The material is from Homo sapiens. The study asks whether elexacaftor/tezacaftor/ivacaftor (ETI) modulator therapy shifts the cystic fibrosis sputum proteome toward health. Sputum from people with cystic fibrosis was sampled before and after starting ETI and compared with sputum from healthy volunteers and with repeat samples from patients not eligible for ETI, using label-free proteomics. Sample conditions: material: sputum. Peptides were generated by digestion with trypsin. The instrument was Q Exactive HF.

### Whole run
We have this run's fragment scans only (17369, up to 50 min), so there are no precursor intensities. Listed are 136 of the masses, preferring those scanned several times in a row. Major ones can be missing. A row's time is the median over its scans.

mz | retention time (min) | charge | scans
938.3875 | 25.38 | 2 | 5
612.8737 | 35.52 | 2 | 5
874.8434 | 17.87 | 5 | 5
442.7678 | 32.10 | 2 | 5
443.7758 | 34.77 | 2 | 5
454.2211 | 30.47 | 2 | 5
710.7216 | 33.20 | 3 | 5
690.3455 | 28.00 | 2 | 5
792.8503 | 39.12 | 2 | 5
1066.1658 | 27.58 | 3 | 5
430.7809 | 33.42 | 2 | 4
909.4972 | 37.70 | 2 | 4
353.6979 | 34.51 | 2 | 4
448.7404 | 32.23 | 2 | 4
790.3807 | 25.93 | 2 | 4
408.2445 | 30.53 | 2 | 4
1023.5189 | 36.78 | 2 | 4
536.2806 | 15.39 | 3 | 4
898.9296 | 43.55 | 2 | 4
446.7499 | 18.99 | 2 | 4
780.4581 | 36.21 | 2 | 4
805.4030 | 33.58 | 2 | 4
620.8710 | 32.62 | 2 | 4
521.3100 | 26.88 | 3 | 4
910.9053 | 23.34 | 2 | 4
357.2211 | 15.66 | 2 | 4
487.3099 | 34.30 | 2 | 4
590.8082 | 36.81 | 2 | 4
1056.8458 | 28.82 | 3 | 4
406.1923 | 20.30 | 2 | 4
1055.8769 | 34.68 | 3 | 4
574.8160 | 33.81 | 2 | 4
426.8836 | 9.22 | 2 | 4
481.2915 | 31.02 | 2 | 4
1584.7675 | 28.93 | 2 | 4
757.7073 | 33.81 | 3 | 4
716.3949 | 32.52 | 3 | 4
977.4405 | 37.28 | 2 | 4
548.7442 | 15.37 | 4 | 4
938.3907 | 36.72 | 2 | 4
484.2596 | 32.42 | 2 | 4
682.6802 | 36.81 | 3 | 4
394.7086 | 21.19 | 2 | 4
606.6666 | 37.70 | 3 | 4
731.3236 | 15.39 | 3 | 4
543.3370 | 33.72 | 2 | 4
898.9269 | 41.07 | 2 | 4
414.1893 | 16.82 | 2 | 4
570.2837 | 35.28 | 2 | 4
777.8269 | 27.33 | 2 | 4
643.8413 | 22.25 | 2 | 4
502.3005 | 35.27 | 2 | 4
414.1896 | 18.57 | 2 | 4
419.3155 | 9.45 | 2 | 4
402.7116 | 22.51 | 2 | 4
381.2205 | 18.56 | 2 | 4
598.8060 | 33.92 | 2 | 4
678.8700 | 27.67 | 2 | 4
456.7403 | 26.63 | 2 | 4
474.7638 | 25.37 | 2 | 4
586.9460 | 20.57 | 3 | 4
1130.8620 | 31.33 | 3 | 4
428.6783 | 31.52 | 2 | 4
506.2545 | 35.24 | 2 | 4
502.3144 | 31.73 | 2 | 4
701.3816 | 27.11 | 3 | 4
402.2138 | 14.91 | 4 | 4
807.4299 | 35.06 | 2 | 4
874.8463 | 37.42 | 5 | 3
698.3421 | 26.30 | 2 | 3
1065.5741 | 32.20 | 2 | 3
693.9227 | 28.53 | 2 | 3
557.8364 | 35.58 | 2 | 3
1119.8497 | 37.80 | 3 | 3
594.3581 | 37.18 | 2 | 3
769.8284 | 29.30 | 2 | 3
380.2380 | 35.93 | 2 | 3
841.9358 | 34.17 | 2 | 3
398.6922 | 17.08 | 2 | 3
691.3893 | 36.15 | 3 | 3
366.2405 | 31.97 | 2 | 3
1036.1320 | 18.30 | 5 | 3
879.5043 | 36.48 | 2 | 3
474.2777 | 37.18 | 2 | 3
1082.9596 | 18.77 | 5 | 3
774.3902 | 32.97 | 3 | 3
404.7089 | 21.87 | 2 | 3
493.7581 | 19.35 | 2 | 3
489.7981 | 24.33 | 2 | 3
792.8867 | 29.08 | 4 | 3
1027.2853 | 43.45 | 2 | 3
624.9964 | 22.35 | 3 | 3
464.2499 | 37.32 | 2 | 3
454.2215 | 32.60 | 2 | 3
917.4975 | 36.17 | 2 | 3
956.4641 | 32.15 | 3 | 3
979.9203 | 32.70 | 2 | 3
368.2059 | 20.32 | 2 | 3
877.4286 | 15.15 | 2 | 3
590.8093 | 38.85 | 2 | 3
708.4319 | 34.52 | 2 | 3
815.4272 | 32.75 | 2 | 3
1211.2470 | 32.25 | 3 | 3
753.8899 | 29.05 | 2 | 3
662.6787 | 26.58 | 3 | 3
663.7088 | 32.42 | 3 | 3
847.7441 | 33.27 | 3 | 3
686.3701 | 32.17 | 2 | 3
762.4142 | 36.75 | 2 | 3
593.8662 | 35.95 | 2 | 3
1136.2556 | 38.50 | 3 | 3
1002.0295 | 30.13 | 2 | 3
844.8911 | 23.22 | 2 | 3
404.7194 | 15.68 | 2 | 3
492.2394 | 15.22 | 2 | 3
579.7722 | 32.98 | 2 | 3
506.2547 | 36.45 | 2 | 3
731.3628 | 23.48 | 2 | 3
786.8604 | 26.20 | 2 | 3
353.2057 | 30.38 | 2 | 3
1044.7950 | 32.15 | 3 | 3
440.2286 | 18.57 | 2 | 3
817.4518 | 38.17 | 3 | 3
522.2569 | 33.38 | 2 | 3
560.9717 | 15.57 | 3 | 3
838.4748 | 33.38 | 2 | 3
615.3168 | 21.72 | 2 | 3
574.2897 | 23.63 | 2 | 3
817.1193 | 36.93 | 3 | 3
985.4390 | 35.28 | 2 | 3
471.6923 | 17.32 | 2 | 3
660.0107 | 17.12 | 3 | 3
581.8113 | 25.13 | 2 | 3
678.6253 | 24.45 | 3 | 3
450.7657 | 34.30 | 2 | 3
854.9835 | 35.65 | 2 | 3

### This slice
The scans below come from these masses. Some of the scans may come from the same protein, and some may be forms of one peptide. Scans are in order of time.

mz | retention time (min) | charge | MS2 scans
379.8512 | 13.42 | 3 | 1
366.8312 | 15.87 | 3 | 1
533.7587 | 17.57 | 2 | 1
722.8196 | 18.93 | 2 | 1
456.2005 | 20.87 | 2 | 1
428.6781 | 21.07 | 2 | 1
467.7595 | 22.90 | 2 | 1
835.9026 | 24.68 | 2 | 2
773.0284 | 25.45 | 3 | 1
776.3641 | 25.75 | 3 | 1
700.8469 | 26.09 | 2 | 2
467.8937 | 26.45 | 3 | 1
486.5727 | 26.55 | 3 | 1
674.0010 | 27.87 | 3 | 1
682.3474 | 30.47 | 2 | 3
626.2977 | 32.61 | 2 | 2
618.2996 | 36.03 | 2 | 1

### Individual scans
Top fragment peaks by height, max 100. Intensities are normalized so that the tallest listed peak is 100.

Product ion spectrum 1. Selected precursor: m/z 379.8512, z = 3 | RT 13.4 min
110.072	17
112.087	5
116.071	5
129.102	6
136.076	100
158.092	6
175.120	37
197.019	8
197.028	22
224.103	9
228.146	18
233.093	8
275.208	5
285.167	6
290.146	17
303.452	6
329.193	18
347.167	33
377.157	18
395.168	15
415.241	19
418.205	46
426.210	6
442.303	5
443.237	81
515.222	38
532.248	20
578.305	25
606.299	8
Candidates:
- RATNYNAGDR: confident
Assignments: {"112.087": "imm. R-17", "136.076": "imm. Y", "158.092": "y1-17", "175.120": "y1", "228.146": "b2", "290.146": "y2", "329.193": "b3", "347.167": "y3", "415.241": "a4", "418.205": "y4", "426.210": "b4-17", "443.237": "b4", "515.222": "y5-17", "532.248": "y5", "578.305": "a5", "606.299": "b5"}

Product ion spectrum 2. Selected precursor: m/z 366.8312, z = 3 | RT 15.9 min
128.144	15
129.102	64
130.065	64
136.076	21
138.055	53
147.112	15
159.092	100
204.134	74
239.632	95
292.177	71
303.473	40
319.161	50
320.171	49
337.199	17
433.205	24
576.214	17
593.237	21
Candidates:
- RYWC[Carbamidomethyl]NDGK: confident
Assignments: {"129.102": "y1-18", "136.076": "imm. Y", "147.112": "y1", "159.092": "imm. W", "204.134": "y2", "292.177": "a2", "319.161": "y3", "320.171": "b2", "433.205": "y4", "576.214": "y5-17", "593.237": "y5"}

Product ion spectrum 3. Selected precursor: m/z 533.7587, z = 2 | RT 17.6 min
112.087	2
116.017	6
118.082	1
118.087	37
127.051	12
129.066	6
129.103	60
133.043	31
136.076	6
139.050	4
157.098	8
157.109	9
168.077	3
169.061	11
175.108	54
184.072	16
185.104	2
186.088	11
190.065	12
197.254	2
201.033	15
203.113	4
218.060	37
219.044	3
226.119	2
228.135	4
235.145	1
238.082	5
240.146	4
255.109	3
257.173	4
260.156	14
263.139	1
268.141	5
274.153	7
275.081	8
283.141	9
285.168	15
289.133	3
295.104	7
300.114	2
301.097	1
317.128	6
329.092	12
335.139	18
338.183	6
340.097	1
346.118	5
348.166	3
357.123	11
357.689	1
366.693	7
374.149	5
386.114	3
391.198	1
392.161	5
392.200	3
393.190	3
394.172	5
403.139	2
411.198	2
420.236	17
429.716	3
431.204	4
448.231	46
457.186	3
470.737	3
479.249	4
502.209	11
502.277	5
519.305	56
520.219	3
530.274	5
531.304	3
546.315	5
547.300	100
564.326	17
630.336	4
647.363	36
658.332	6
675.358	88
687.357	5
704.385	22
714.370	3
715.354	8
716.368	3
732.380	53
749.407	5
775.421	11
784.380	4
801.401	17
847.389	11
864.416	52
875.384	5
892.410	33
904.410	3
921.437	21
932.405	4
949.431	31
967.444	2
Candidates:
- RQYVQGC[Carbamidomethyl]GV: confident
Assignments: {"112.087": "imm. R-17", "118.087": "y1", "133.043": "imm. C(cam)", "136.076": "imm. Y", "157.098": "y2-18", "175.108": "y2", "186.088": "internal-QG", "190.065": "internal-GC[Carbamidomethyl]-28", "218.060": "internal-GC[Carbamidomethyl]", "228.135": "internal-VQ", "235.145": "internal-YV-28", "257.173": "a2", "263.139": "internal-YV", "268.141": "b2-17", "274.153": "b4^2", "275.081": "internal-GC[Carbamidomethyl]G", "285.168": "b2", "317.128": "y3-18", "335.139": "y3", "338.183": "b5^2", "346.118": "internal-QGC[Carbamidomethyl]", "357.689": "b6-18^2", "366.693": "b6^2", "374.149": "y4-18", "391.198": "internal-QYV", "392.161": "y4", "403.139": "internal-QGC[Carbamidomethyl]G", "420.236": "a3", "431.204": "b3-17", "448.231": "b3", "519.305": "a4", "520.219": "y5", "530.274": "b4-17", "547.300": "b4", "647.363": "a5", "658.332": "b5-17", "675.358": "b5", "704.385": "a6", "714.370": "b6-18", "715.354": "b6-17", "732.380": "b6", "864.416": "a7", "875.384": "b7-17", "892.410": "b7", "921.437": "a8", "932.405": "b8-17", "949.431": "b8"}

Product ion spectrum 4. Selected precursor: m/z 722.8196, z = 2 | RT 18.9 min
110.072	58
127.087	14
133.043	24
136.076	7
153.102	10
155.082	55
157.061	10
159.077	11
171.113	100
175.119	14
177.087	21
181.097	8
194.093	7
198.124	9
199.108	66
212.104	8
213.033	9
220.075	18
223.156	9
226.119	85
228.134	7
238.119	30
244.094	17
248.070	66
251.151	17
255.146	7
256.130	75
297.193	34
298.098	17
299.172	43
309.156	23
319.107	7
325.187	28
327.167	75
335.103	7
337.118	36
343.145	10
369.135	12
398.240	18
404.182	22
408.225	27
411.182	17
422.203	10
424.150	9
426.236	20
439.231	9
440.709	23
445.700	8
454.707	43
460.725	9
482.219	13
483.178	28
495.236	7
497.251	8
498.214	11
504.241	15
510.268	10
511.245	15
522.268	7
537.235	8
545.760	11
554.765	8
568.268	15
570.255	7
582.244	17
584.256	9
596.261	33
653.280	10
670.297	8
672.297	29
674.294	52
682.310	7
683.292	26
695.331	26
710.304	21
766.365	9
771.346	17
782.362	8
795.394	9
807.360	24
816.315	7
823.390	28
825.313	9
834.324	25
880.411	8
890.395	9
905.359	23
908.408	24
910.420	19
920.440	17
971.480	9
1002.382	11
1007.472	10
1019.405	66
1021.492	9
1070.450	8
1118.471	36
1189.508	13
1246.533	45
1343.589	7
Candidates:
- TPGAVNAC[Carbamidomethyl]HLSC[Carbamidomethyl]SA: confident
Assignments: {"110.072": "imm. H", "127.087": "internal-PG-28", "133.043": "imm. C(cam)", "155.082": "internal-PG", "159.077": "y2-18", "171.113": "a2", "177.087": "y2", "181.097": "b2-18", "199.108": "b2", "220.075": "internal-SC[Carbamidomethyl]-28", "223.156": "internal-HL-28", "226.119": "internal-PGA", "228.134": "a3", "238.119": "b3-18", "248.070": "internal-SC[Carbamidomethyl]", "251.151": "internal-HL", "256.130": "b3", "298.098": "internal-C[Carbamidomethyl]H", "299.172": "a4", "309.156": "b4-18", "319.107": "y3-18", "325.187": "internal-PGAV", "327.167": "b4", "335.103": "internal-SC[Carbamidomethyl]S", "337.118": "y3", "369.135": "internal-AC[Carbamidomethyl]H", "398.240": "a5", "408.225": "b5-18", "411.182": "internal-C[Carbamidomethyl]HL", "424.150": "y4", "426.236": "b5", "439.231": "internal-PGAVN", "445.700": "b9-18^2", "454.707": "b9^2", "482.219": "internal-AC[Carbamidomethyl]HL", "483.178": "internal-NAC[Carbamidomethyl]H", "498.214": "internal-C[Carbamidomethyl]HLS", "510.268": "internal-PGAVNA", "511.245": "b10^2", "522.268": "b6-18", "537.235": "y5", "545.760": "b11-18^2", "554.765": "b11^2", "672.297": "y13^2", "674.294": "y6", "771.346": "b8", "816.315": "y7-18", "834.324": "y7", "880.411": "a9", "890.395": "b9-18", "905.359": "y8", "908.408": "b9", "1002.382": "y9-17", "1019.405": "y9", "1021.492": "b10", "1118.471": "y10", "1189.508": "y11", "1246.533": "y12", "1343.589": "y13"}

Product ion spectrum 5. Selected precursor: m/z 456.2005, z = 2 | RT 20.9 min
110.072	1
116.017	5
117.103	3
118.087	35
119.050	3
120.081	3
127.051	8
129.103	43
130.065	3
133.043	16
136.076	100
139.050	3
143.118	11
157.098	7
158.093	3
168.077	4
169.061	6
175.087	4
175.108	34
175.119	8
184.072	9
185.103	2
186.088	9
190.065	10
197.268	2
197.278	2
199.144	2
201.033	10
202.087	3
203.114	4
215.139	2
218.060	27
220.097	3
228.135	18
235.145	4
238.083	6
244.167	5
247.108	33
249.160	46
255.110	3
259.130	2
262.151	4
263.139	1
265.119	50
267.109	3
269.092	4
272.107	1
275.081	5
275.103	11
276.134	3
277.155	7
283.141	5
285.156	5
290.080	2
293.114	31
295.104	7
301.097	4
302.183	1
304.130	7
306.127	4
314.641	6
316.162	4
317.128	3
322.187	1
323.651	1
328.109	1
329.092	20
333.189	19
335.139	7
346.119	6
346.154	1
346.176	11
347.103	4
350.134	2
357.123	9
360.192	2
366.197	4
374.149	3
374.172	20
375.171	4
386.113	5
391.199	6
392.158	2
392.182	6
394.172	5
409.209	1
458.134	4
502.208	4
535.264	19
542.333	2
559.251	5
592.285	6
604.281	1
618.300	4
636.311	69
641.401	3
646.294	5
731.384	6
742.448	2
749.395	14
Against scan 3, this peptide measures about 155.12 Da lighter. The peaks in common include scan 3's y1, y2, y3 and y4. Shifted by that mass: scan 3's b3 to 293.114 (b2 here), b4 to 392.182 (b3 here).
Candidates:
- Q[Deamidated]YVQGC[Carbamidomethyl]GV: confident
Assignments: {"118.087": "y1", "133.043": "imm. C(cam)", "136.076": "imm. Y", "157.098": "y2-18", "175.108": "y2", "265.119": "a2", "275.081": "internal-GC[Carbamidomethyl]G", "275.103": "b2-18", "285.156": "internal-VQG", "293.114": "b2", "317.128": "y3-18", "335.139": "y3", "346.119": "internal-QGC[Carbamidomethyl]", "374.149": "y4-18", "374.172": "b3-18", "391.199": "internal-YVQ", "392.158": "y4", "392.182": "b3", "559.251": "b5-18"}

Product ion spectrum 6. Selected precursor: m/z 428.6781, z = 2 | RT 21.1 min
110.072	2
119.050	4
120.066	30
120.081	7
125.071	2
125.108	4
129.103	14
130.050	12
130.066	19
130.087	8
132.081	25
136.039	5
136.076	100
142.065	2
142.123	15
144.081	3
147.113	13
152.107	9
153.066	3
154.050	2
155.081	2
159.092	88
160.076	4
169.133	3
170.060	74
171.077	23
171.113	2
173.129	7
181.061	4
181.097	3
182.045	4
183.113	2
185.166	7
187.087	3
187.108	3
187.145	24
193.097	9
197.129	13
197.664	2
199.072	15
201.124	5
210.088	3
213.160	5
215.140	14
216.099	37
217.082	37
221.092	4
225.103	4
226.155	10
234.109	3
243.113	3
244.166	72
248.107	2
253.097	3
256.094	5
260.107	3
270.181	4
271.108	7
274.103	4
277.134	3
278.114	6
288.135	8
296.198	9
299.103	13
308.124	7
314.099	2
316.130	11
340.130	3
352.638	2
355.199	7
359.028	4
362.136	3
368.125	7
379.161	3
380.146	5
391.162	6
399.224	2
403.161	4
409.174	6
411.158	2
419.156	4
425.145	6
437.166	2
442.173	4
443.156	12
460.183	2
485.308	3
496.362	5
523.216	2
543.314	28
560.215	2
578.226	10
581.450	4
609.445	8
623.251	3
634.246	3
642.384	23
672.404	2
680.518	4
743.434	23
Candidates:
- WESGYNT: fairly confident
Assignments: {"120.066": "y1", "136.076": "imm. Y", "159.092": "imm. W", "216.099": "y2-18", "217.082": "y2-17", "234.109": "y2", "256.094": "internal-ESG-18", "274.103": "internal-ESG", "288.135": "a2", "308.124": "internal-SGY", "316.130": "b2", "379.161": "y3-18", "380.146": "y3-17", "403.161": "b3", "437.166": "y4-17", "442.173": "b4-18", "460.183": "b4", "523.216": "y5-18", "623.251": "b5"}

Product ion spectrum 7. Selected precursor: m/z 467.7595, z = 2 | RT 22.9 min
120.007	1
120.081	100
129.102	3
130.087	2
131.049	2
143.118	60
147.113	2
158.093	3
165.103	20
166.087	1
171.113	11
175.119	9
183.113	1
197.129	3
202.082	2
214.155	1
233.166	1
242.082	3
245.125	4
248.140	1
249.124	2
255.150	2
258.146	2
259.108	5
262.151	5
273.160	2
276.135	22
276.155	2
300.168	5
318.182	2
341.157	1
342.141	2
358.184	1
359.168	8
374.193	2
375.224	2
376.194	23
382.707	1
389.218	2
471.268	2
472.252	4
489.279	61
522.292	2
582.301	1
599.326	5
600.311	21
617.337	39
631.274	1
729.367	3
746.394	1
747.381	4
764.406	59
Candidates:
- GIFQINSR: confident
Assignments: {"120.081": "imm. F", "143.118": "a2", "158.093": "y1-17", "171.113": "b2", "175.119": "y1", "202.082": "internal-NS", "245.125": "y2-17", "248.140": "internal-FQ-28", "262.151": "y2", "276.135": "internal-FQ", "300.168": "b3-18", "318.182": "b3", "358.184": "y3-18", "359.168": "y3-17", "374.193": "y6-17^2", "376.194": "y3", "382.707": "y6^2", "389.218": "internal-IFQ", "471.268": "y4-18", "472.252": "y4-17", "489.279": "y4", "599.326": "y5-18", "600.311": "y5-17", "617.337": "y5", "746.394": "y6-18", "747.381": "y6-17", "764.406": "y6"}

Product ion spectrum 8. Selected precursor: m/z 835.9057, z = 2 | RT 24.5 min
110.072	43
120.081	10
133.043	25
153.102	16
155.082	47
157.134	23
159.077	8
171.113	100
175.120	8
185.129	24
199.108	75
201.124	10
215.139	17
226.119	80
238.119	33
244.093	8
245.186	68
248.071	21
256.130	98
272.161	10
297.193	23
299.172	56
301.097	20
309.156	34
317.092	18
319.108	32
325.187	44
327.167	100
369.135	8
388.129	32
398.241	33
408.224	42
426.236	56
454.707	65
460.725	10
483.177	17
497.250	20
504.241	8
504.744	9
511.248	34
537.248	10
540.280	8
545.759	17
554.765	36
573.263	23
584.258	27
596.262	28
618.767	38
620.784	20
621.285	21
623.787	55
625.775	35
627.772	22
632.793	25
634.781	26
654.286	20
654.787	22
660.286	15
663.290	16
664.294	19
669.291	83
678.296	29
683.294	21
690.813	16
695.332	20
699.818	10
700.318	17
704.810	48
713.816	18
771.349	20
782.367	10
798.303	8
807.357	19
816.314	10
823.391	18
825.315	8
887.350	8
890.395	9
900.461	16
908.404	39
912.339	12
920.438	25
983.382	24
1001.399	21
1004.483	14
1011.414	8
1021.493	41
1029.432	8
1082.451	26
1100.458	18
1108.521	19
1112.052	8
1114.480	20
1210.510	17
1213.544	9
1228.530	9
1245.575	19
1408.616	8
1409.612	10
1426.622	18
Compared with scan 4, this peptide measures about 226.17 Da heavier. The peaks in common include scan 4's b4, b5, b8, b9, b9^2, b10, b10^2 and b11^2. Shifted by that mass: scan 4's y6 to 900.461 (y8 here), y9 to 1245.575 (y11 here).
Candidates:
- TPGAVNAC[Carbamidomethyl]HLSC[Carbamidomethyl]SALL: confident
Assignments: {"110.072": "imm. H", "133.043": "imm. C(cam)", "155.082": "internal-PG", "157.134": "internal-AL-28", "159.077": "internal-SA", "171.113": "a2", "185.129": "internal-AL", "199.108": "b2", "201.124": "internal-LS", "226.119": "internal-PGA", "238.119": "b3-18", "245.186": "y2", "248.071": "internal-SC[Carbamidomethyl]", "256.130": "b3", "272.161": "internal-SAL", "299.172": "a4", "301.097": "internal-C[Carbamidomethyl]SA-18", "309.156": "b4-18", "319.108": "internal-C[Carbamidomethyl]SA", "325.187": "internal-PGAV", "327.167": "b4", "369.135": "internal-AC[Carbamidomethyl]H", "398.241": "a5", "408.224": "b5-18", "426.236": "b5", "454.707": "b9^2", "483.177": "internal-NAC[Carbamidomethyl]H", "511.248": "b10^2", "540.280": "b6", "545.759": "b11-18^2", "554.765": "b11^2", "625.775": "b12-18^2", "634.781": "b12^2", "669.291": "b13-18^2", "678.296": "b13^2", "704.810": "b14-18^2", "713.816": "b14^2", "771.349": "b8", "890.395": "b9-18", "900.461": "y8", "908.404": "b9", "1021.493": "b10", "1108.521": "b11", "1245.575": "y11", "1408.616": "b14-18", "1409.612": "b14-18+i", "1426.622": "b14"}

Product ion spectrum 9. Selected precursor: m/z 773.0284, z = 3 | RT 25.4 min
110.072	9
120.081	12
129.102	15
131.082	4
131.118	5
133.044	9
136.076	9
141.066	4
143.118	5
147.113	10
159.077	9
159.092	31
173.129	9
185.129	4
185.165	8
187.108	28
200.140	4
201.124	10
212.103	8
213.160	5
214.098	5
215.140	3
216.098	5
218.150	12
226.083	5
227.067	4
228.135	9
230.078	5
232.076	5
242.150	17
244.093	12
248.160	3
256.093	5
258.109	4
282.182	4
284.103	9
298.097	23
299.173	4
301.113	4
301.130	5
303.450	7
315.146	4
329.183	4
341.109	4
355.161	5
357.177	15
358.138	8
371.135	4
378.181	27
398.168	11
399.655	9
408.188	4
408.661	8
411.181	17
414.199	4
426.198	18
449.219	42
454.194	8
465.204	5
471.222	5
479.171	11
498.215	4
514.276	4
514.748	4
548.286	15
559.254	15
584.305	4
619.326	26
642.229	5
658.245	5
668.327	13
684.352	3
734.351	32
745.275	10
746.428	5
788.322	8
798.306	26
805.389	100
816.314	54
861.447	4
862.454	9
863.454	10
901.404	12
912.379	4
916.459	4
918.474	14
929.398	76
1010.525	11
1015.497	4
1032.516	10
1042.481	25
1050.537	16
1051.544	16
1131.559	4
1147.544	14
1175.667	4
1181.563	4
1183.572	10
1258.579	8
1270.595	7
Candidates:
- C[Carbamidomethyl]HLSC[Carbamidomethyl]SALLQDNIADAVAC[Carbamidomethyl]AK: confident
Assignments: {"110.072": "imm. H", "129.102": "y1-18", "131.082": "internal-SA-28", "133.044": "a1", "141.066": "internal-SA-18", "147.113": "y1", "159.077": "internal-SA", "185.129": "internal-AL", "200.140": "y2-18", "201.124": "y2-17", "216.098": "internal-QD-28", "218.150": "y2", "228.135": "internal-NI", "230.078": "internal-DN", "232.076": "internal-AC[Carbamidomethyl]", "242.150": "internal-LQ", "244.093": "internal-QD", "258.109": "internal-ADA", "298.097": "b2", "299.173": "internal-NIA", "357.177": "internal-LQD", "358.138": "internal-QDN", "378.181": "y3", "399.655": "b7-18^2", "408.661": "b7^2", "411.181": "b3", "414.199": "internal-DNIA", "449.219": "y4", "465.204": "b8^2", "471.222": "internal-LQDN", "498.215": "b4", "548.286": "y5", "619.326": "y6", "658.245": "b5", "734.351": "y7", "745.275": "b6", "788.322": "a7", "798.306": "b7-18", "805.389": "y8", "816.314": "b7", "901.404": "a8", "918.474": "y9", "929.398": "b8", "1015.497": "y10-17", "1032.516": "y10", "1042.481": "b9", "1147.544": "y11", "1258.579": "y12-17"}

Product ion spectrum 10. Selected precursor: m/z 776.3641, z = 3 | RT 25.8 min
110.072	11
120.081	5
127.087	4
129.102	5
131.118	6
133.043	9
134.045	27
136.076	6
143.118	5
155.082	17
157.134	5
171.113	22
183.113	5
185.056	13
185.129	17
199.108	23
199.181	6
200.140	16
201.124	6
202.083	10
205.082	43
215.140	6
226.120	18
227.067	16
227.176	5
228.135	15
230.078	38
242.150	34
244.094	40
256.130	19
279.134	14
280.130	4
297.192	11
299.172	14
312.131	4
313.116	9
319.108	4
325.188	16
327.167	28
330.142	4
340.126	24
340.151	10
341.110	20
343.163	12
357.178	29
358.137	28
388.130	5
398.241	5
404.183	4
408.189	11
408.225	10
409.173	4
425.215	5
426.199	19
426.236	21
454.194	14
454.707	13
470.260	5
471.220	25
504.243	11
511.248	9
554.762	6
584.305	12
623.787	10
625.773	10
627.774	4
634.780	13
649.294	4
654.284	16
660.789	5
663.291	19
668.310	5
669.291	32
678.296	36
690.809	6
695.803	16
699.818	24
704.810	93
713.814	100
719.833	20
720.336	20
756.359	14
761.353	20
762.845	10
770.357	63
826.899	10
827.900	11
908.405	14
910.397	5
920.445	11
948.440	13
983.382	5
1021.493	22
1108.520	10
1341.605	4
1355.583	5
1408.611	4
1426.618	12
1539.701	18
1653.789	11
Compared with scan 8, the neutral mass is about 656.27 Da heavier. Recurring here: scan 8's b10, b10^2, b11, b11^2, b12^2, b13^2, b14 and b14^2.
Candidates:
- TPGAVNAC[Carbamidomethyl]HLSC[Carbamidomethyl]SALLQDNIAD: confident
Assignments: {"110.072": "imm. H", "127.087": "internal-PG-28", "133.043": "imm. C(cam)", "134.045": "y1", "155.082": "internal-PG", "157.134": "internal-AL-28", "171.113": "a2", "183.113": "internal-LS-18", "185.129": "internal-AL", "199.108": "b2", "199.181": "internal-LL-28", "201.124": "internal-LS", "202.083": "internal-DN-28", "205.082": "y2", "226.120": "internal-PGA", "227.176": "internal-LL", "228.135": "a3", "230.078": "internal-DN", "242.150": "internal-LQ", "244.094": "internal-QD", "256.130": "b3", "299.172": "a4", "319.108": "internal-C[Carbamidomethyl]SA", "325.188": "internal-PGAV", "327.167": "b4", "343.163": "internal-DNI", "357.178": "internal-LQD", "358.137": "internal-QDN", "398.241": "a5", "408.225": "b5-18", "426.236": "b5", "454.707": "b9^2", "470.260": "internal-LLQD", "471.220": "internal-LQDN", "511.248": "b10^2", "554.762": "b11^2", "625.773": "b12-18^2", "634.780": "b12^2", "669.291": "b13-18^2", "678.296": "b13^2", "704.810": "b14-18^2", "713.814": "b14^2", "761.353": "b15-18^2", "770.357": "b15^2", "826.899": "b16^2", "908.405": "b9", "948.440": "b18^2", "1021.493": "b10", "1108.520": "b11", "1355.583": "b13", "1408.611": "b14-18", "1426.618": "b14", "1539.701": "b15"}

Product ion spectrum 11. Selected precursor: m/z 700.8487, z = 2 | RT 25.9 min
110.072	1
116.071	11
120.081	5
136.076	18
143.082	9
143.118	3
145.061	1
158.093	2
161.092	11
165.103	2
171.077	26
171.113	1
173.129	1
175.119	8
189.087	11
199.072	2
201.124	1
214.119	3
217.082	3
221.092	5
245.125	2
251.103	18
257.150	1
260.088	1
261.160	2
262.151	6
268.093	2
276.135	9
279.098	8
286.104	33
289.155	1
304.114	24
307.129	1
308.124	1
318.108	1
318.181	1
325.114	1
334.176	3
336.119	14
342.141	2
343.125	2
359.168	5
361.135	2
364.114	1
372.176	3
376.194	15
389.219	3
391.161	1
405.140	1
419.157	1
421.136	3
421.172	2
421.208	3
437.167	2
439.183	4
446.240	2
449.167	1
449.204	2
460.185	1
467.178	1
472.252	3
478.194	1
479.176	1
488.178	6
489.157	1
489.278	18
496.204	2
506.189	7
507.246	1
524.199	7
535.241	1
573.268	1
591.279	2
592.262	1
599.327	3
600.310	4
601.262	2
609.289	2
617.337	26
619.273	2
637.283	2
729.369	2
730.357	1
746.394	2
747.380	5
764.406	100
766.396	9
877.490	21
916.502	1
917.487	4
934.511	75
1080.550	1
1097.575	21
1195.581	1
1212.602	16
Relative to scan 7, this peptide measures about 466.18 Da heavier. Recurring here: scan 7's y1, y2, y3, y4, y5 and y6. Shifted by that mass: that scan's b2 to 637.283 (b6 here).
Candidates:
- STDYGIFQINSR: fairly confident
Assignments: {"120.081": "imm. F", "136.076": "imm. Y", "143.118": "internal-GI-28", "158.093": "y1-17", "161.092": "a2", "171.077": "b2-18", "171.113": "internal-GI", "175.119": "y1", "189.087": "b2", "199.072": "internal-TD-18", "217.082": "internal-TD", "221.092": "internal-YG", "245.125": "y2-17", "251.103": "internal-DY-28", "261.160": "internal-IF", "262.151": "y2", "276.135": "internal-FQ", "279.098": "internal-DY", "286.104": "b3-18", "304.114": "b3", "318.181": "internal-GIF", "334.176": "internal-YGI", "336.119": "internal-DYG", "359.168": "y3-17", "376.194": "y3", "389.219": "internal-IFQ", "437.167": "internal-TDYG", "439.183": "a4", "446.240": "internal-GIFQ", "449.167": "b4-18", "449.204": "internal-DYGI", "467.178": "b4", "472.252": "y4-17", "489.278": "y4", "496.204": "a5", "506.189": "b5-18", "524.199": "b5", "599.327": "y5-18", "600.310": "y5-17", "609.289": "a6", "617.337": "y5", "619.273": "b6-18", "637.283": "b6", "746.394": "y6-18", "747.380": "y6-17", "764.406": "y6", "877.490": "y7", "916.502": "y8-18", "917.487": "y8-17", "934.511": "y8", "1080.550": "y9-17", "1097.575": "y9", "1195.581": "y10-17", "1212.602": "y10"}

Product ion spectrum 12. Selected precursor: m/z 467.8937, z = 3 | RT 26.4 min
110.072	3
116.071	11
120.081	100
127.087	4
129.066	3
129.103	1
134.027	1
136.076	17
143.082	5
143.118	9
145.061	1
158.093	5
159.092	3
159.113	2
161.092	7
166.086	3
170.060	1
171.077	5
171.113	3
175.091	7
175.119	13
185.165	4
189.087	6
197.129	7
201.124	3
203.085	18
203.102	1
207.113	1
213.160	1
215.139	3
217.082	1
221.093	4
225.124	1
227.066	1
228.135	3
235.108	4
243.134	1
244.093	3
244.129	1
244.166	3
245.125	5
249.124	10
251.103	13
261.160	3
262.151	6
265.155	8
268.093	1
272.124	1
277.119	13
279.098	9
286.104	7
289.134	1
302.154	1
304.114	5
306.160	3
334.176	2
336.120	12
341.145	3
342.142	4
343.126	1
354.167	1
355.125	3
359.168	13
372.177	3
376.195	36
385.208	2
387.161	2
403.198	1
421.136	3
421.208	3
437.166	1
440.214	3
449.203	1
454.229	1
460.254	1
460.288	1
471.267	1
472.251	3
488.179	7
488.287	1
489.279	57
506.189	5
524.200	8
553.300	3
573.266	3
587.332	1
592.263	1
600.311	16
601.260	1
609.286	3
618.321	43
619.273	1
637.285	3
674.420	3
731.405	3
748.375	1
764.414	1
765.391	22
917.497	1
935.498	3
Against scan 11, this peptide measures about 0.98 Da heavier. Recurring here: scan 11's b2, b3, b5, b6, y1, y2, y3 and y4. Shifted by that mass: scan 11's y5 to 618.321, y6 to 765.391, y8 to 935.498.
Candidates:
- STDYGIFQ[Deamidated]INSR: confident
Assignments: {"120.081": "imm. F", "136.076": "imm. Y", "143.118": "internal-GI-28", "158.093": "y1-17", "161.092": "a2", "171.077": "b2-18", "171.113": "internal-GI", "175.119": "y1", "189.087": "b2", "215.139": "internal-Q[Deamidated]I-28", "217.082": "internal-TD", "221.093": "internal-YG", "228.135": "internal-IN", "243.134": "internal-Q[Deamidated]I", "245.125": "y2-17", "249.124": "internal-FQ[Deamidated]-28", "251.103": "internal-DY-28", "261.160": "internal-IF", "262.151": "y2", "277.119": "internal-FQ[Deamidated]", "279.098": "internal-DY", "286.104": "b3-18", "304.114": "b3", "334.176": "internal-YGI", "336.120": "internal-DYG", "359.168": "y3-17", "376.195": "y3", "437.166": "internal-TDYG", "449.203": "internal-DYGI", "471.267": "y4-18", "472.251": "y4-17", "489.279": "y4", "506.189": "b5-18", "524.200": "b5", "600.311": "y5-18", "609.286": "a6", "618.321": "y5", "619.273": "b6-18", "637.285": "b6", "765.391": "y6", "935.498": "y8"}

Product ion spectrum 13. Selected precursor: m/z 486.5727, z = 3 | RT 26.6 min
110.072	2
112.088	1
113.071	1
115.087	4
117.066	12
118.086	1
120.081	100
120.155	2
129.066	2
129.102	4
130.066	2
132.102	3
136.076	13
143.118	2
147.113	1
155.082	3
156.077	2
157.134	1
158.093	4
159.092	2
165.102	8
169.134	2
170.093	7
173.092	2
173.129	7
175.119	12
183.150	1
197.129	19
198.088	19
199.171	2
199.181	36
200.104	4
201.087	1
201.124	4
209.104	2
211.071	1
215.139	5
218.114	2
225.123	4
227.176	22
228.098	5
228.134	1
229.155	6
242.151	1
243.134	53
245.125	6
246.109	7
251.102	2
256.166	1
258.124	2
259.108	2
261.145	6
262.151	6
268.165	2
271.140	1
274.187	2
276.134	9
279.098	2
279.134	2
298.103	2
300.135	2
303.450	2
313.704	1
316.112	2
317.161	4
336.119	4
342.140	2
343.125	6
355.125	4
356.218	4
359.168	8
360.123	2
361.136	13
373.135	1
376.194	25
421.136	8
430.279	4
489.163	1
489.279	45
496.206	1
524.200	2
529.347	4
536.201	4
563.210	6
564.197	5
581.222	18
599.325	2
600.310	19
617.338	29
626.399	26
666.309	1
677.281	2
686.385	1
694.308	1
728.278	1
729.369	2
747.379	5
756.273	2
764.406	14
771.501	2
Relative to scan 11, the neutral mass is about 57.01 Da heavier. Recurring here: that scan's y1, y2, y3, y4, y5 and y6. Shifted by that mass: scan 11's b3 to 361.136, b4 to 524.200, b5 to 581.222, b6 to 694.308.
Candidates:
- [Carbamidomethyl]-STDYGIFQINSR: leaning
Assignments: {"112.088": "imm. R-17", "117.066": "a1", "120.081": "imm. F", "136.076": "imm. Y", "158.093": "y1-17", "175.119": "y1", "218.114": "a2", "228.098": "b2-18", "228.134": "internal-IN", "242.151": "internal-QI", "245.125": "y2-17", "246.109": "b2", "251.102": "internal-DY-28", "262.151": "y2", "276.134": "internal-FQ", "279.098": "internal-DY", "336.119": "internal-DYG", "343.125": "b3-18", "359.168": "y3-17", "361.136": "b3", "376.194": "y3", "489.279": "y4", "496.206": "a4", "524.200": "b4", "563.210": "b5-18", "581.222": "b5", "599.325": "y5-18", "600.310": "y5-17", "617.338": "y5", "666.309": "a6", "694.308": "b6", "747.379": "y6-17", "764.406": "y6"}

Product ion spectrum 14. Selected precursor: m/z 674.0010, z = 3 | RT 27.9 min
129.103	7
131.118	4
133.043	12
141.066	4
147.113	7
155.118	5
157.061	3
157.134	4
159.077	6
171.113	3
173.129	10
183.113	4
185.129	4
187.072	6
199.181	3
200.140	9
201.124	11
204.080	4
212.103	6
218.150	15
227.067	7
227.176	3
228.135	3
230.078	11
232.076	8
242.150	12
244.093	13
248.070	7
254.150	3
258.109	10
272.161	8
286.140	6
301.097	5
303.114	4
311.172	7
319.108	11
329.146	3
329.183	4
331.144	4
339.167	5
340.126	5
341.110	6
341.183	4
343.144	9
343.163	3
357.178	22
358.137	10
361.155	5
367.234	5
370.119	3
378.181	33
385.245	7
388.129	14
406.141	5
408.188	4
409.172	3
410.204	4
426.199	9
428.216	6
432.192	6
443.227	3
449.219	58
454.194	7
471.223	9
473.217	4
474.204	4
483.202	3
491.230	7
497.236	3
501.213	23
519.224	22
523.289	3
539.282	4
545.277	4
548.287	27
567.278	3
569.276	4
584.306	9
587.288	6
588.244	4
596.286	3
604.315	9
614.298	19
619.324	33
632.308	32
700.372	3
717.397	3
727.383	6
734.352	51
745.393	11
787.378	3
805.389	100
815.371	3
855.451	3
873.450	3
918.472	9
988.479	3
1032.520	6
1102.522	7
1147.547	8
Compared with scan 9, this peptide measures about 297.08 Da lighter. Shared peaks include that scan's y4, y5, y6, y7, y8, y9, y10 and y11. Shifted by that mass: scan 9's b5 to 361.155 (b3 here), b7 to 519.224 (b5 here), b8 to 632.308 (b6 here), b9 to 745.393 (b7 here).
Candidates:
- LSC[Carbamidomethyl]SALLQDNIADAVAC[Carbamidomethyl]AK: confident
Assignments: {"129.103": "y1-18", "133.043": "imm. C(cam)", "141.066": "internal-SA-18", "147.113": "y1", "157.134": "internal-AL-28", "159.077": "internal-SA", "171.113": "internal-AV", "173.129": "a2", "183.113": "b2-18", "185.129": "internal-AL", "187.072": "internal-AD", "199.181": "internal-LL-28", "200.140": "y2-18", "201.124": "b2", "204.080": "internal-AC[Carbamidomethyl]-28", "218.150": "y2", "227.176": "internal-LL", "228.135": "internal-NI", "230.078": "internal-DN", "232.076": "internal-AC[Carbamidomethyl]", "242.150": "internal-LQ", "244.093": "internal-QD", "248.070": "internal-SC[Carbamidomethyl]", "254.150": "internal-SAL-18", "258.109": "internal-ADA", "272.161": "internal-SAL", "286.140": "internal-DAV", "301.097": "internal-C[Carbamidomethyl]SA-18", "303.114": "internal-AC[Carbamidomethyl]A", "319.108": "internal-C[Carbamidomethyl]SA", "331.144": "internal-VAC[Carbamidomethyl]", "343.144": "b3-18", "343.163": "internal-DNI", "357.178": "internal-LQD", "358.137": "internal-QDN", "361.155": "b3", "378.181": "y3", "385.245": "internal-SALL", "406.141": "internal-SC[Carbamidomethyl]SA", "432.192": "y4-17", "449.219": "y4", "471.223": "internal-LQDN", "491.230": "a5", "501.213": "b5-18", "519.224": "b5", "548.287": "y5", "604.315": "a6", "614.298": "b6-18", "619.324": "y6", "632.308": "b6", "717.397": "a7", "727.383": "b7-18", "734.352": "y7", "745.393": "b7", "787.378": "y8-18", "805.389": "y8", "873.450": "b8", "918.472": "y9", "988.479": "b9", "1032.520": "y10", "1102.522": "b10", "1147.547": "y11"}

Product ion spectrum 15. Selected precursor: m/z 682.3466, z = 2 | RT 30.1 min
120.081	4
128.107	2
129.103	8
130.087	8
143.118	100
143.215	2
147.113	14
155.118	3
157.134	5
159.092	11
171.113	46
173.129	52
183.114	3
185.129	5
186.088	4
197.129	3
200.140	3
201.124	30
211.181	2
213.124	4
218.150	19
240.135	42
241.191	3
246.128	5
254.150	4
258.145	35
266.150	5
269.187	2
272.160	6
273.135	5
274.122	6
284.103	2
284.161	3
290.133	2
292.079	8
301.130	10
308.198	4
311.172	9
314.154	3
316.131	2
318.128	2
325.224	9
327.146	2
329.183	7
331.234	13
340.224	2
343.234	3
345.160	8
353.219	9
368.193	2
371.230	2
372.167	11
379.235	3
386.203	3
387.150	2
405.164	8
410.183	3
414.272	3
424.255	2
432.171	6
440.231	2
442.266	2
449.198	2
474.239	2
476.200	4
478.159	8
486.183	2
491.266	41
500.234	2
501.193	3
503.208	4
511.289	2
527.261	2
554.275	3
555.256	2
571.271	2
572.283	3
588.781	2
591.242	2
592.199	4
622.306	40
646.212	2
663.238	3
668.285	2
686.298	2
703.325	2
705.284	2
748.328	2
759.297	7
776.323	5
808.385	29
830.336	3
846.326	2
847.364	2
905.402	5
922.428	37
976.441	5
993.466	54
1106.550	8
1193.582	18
Candidates:
- GISLANWMC[Carbamidomethyl]LAK: confident
Assignments: {"129.103": "y1-18", "130.087": "y1-17", "143.118": "a2", "147.113": "y1", "157.134": "internal-LA-28", "159.092": "imm. W", "171.113": "b2", "185.129": "internal-LA", "186.088": "internal-AN", "200.140": "y2-18", "201.124": "y2-17", "218.150": "y2", "240.135": "b3-18", "246.128": "internal-C[Carbamidomethyl]L-28", "254.150": "internal-SLA-18", "258.145": "b3", "272.160": "internal-SLA", "273.135": "internal-NW-28", "274.122": "internal-C[Carbamidomethyl]L", "290.133": "internal-WM-28", "292.079": "internal-MC[Carbamidomethyl]", "301.130": "internal-NW", "318.128": "internal-WM", "331.234": "y3", "343.234": "a4", "345.160": "internal-C[Carbamidomethyl]LA", "353.219": "b4-18", "371.230": "b4", "372.167": "internal-ANW", "386.203": "internal-SLAN", "405.164": "internal-MC[Carbamidomethyl]L", "414.272": "a5", "424.255": "b5-18", "432.171": "internal-NWM", "442.266": "b5", "474.239": "y4-17", "476.200": "internal-MC[Carbamidomethyl]LA", "478.159": "internal-WMC[Carbamidomethyl]", "491.266": "y4", "503.208": "internal-ANWM", "588.781": "y10-17^2", "591.242": "internal-WMC[Carbamidomethyl]L", "592.199": "internal-NWMC[Carbamidomethyl]", "622.306": "y5", "808.385": "y6", "905.402": "y7-17", "922.428": "y7", "976.441": "y8-17", "993.466": "y8", "1106.550": "y9", "1193.582": "y10"}

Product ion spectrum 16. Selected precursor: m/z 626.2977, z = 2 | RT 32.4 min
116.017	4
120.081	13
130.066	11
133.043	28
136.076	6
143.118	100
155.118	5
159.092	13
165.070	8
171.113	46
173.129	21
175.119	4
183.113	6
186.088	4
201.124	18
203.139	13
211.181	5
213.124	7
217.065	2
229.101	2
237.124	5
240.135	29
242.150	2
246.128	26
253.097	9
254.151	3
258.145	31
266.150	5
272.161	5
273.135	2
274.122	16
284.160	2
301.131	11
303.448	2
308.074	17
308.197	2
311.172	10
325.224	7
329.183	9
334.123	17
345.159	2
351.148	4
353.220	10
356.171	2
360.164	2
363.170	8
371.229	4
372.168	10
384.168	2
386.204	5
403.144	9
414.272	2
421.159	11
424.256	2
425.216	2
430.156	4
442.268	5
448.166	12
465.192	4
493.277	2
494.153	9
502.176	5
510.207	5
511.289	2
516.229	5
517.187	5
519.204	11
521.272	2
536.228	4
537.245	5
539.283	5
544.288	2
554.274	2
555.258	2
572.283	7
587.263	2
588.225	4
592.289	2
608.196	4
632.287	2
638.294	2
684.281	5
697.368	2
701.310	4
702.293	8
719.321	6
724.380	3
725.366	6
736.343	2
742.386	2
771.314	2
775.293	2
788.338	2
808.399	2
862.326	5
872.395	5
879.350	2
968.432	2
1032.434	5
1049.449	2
Against scan 15, the neutral mass is about 112.10 Da lighter. Recurring here: scan 15's b2, b3, b4 and b5. Shifted by that mass: scan 15's y5 to 510.207 (y4 here).
Candidates:
- GISLANWM[Oxidation]C[Carbamidomethyl]LA: confident
Assignments: {"133.043": "imm. C(cam)", "143.118": "a2", "159.092": "imm. W", "171.113": "b2", "203.139": "y2", "240.135": "b3-18", "254.151": "internal-SLA-18", "258.145": "b3", "272.161": "internal-SLA", "345.159": "y3-18", "353.220": "b4-18", "363.170": "y3", "371.229": "b4", "372.168": "internal-ANW", "386.204": "internal-SLAN", "414.272": "a5", "421.159": "internal-M[Oxidation]C[Carbamidomethyl]L", "424.256": "b5-18", "442.268": "b5", "448.166": "internal-NWM[Oxidation]", "494.153": "internal-WM[Oxidation]C[Carbamidomethyl]", "510.207": "y4", "519.204": "internal-ANWM[Oxidation]", "539.283": "b6-17", "608.196": "internal-NWM[Oxidation]C[Carbamidomethyl]", "632.287": "y5-64", "724.380": "b7-18", "725.366": "b7-17", "742.386": "b7", "872.395": "b8-17", "1032.434": "b9-17", "1049.449": "b9"}

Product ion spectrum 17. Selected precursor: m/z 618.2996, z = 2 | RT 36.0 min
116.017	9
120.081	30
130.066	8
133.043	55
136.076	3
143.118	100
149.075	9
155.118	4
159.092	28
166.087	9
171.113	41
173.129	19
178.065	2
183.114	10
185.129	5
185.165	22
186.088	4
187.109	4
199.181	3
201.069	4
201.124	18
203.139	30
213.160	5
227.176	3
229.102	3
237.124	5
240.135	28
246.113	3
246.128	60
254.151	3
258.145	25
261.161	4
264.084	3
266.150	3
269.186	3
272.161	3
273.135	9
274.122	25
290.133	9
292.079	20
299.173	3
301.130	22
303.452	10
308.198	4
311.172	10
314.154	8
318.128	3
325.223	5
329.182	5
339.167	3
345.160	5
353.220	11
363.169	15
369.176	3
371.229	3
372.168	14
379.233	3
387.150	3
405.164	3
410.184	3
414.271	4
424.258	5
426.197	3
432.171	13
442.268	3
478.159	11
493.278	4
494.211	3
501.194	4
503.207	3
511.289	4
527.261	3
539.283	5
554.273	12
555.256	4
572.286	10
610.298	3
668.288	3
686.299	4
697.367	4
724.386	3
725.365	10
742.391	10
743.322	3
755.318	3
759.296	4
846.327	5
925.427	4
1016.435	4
Compared with scan 16, this peptide measures about 16.00 Da lighter. Shared peaks include scan 16's b2, b3, b4, b5, b7, y2 and y3. Moved by the same mass: scan 16's y4 to 494.211.
Candidates:
- GISLANWMC[Carbamidomethyl]LA: confident
Assignments: {"133.043": "imm. C(cam)", "143.118": "a2", "159.092": "imm. W", "171.113": "b2", "185.129": "y2-18", "203.139": "y2", "240.135": "b3-18", "254.151": "internal-SLA-18", "258.145": "b3", "272.161": "internal-SLA", "299.173": "internal-LAN", "345.160": "y3-18", "353.220": "b4-18", "363.169": "y3", "371.229": "b4", "372.168": "internal-ANW", "405.164": "internal-MC[Carbamidomethyl]L", "414.271": "a5", "424.258": "b5-18", "432.171": "internal-NWM", "442.268": "b5", "478.159": "internal-WMC[Carbamidomethyl]", "494.211": "y4", "503.207": "internal-ANWM", "539.283": "b6-17", "724.386": "b7-18", "725.365": "b7-17", "742.391": "b7", "1016.435": "b9-17"}

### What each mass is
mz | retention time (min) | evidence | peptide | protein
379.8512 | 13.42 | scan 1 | RATNYNAGDR | LYZ
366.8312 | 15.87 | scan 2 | RYWC[Carbamidomethyl]NDGK | LYZ
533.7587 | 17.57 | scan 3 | RQYVQGC[Carbamidomethyl]GV | LYZ
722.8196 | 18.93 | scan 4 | TPGAVNAC[Carbamidomethyl]HLSC[Carbamidomethyl]SA | LYZ
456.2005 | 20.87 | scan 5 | Q[Deamidated]YVQGC[Carbamidomethyl]GV | LYZ
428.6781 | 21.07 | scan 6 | WESGYNT | LYZ
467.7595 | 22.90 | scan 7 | GIFQINSR | LYZ (or a close relative)
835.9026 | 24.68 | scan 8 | TPGAVNAC[Carbamidomethyl]HLSC[Carbamidomethyl]SALL | LYZ
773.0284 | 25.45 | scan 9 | C[Carbamidomethyl]HLSC[Carbamidomethyl]SALLQDNIADAVAC[Carbamidomethyl]AK | LYZ
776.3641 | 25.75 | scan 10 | TPGAVNAC[Carbamidomethyl]HLSC[Carbamidomethyl]SALLQDNIAD | LYZ
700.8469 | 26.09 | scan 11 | STDYGIFQINSR | LYZ
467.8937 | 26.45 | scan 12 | STDYGIFQ[Deamidated]INSR | LYZ
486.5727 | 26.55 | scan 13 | [Carbamidomethyl]-STDYGIFQINSR (uncertain) | LYZ, if the peptide is right
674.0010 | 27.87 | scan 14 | LSC[Carbamidomethyl]SALLQDNIADAVAC[Carbamidomethyl]AK | LYZ
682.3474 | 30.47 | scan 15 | GISLANWMC[Carbamidomethyl]LAK | LYZ
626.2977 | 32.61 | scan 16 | GISLANWM[Oxidation]C[Carbamidomethyl]LA | LYZ
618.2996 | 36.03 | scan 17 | GISLANWMC[Carbamidomethyl]LA | LYZ

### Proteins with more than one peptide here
- Scans 1, 2, 3, 4, 5, 6, 7, 8, 9, 10, 11, 12, 14, 15, 16 and 17: 14 peptides of Lysozyme C (LYZ, P61626). These scans cover residues 40-115 and 140-148 of its 148 residues. 1 of the peptides could also come from a close relative. Scan 13 may belong here too.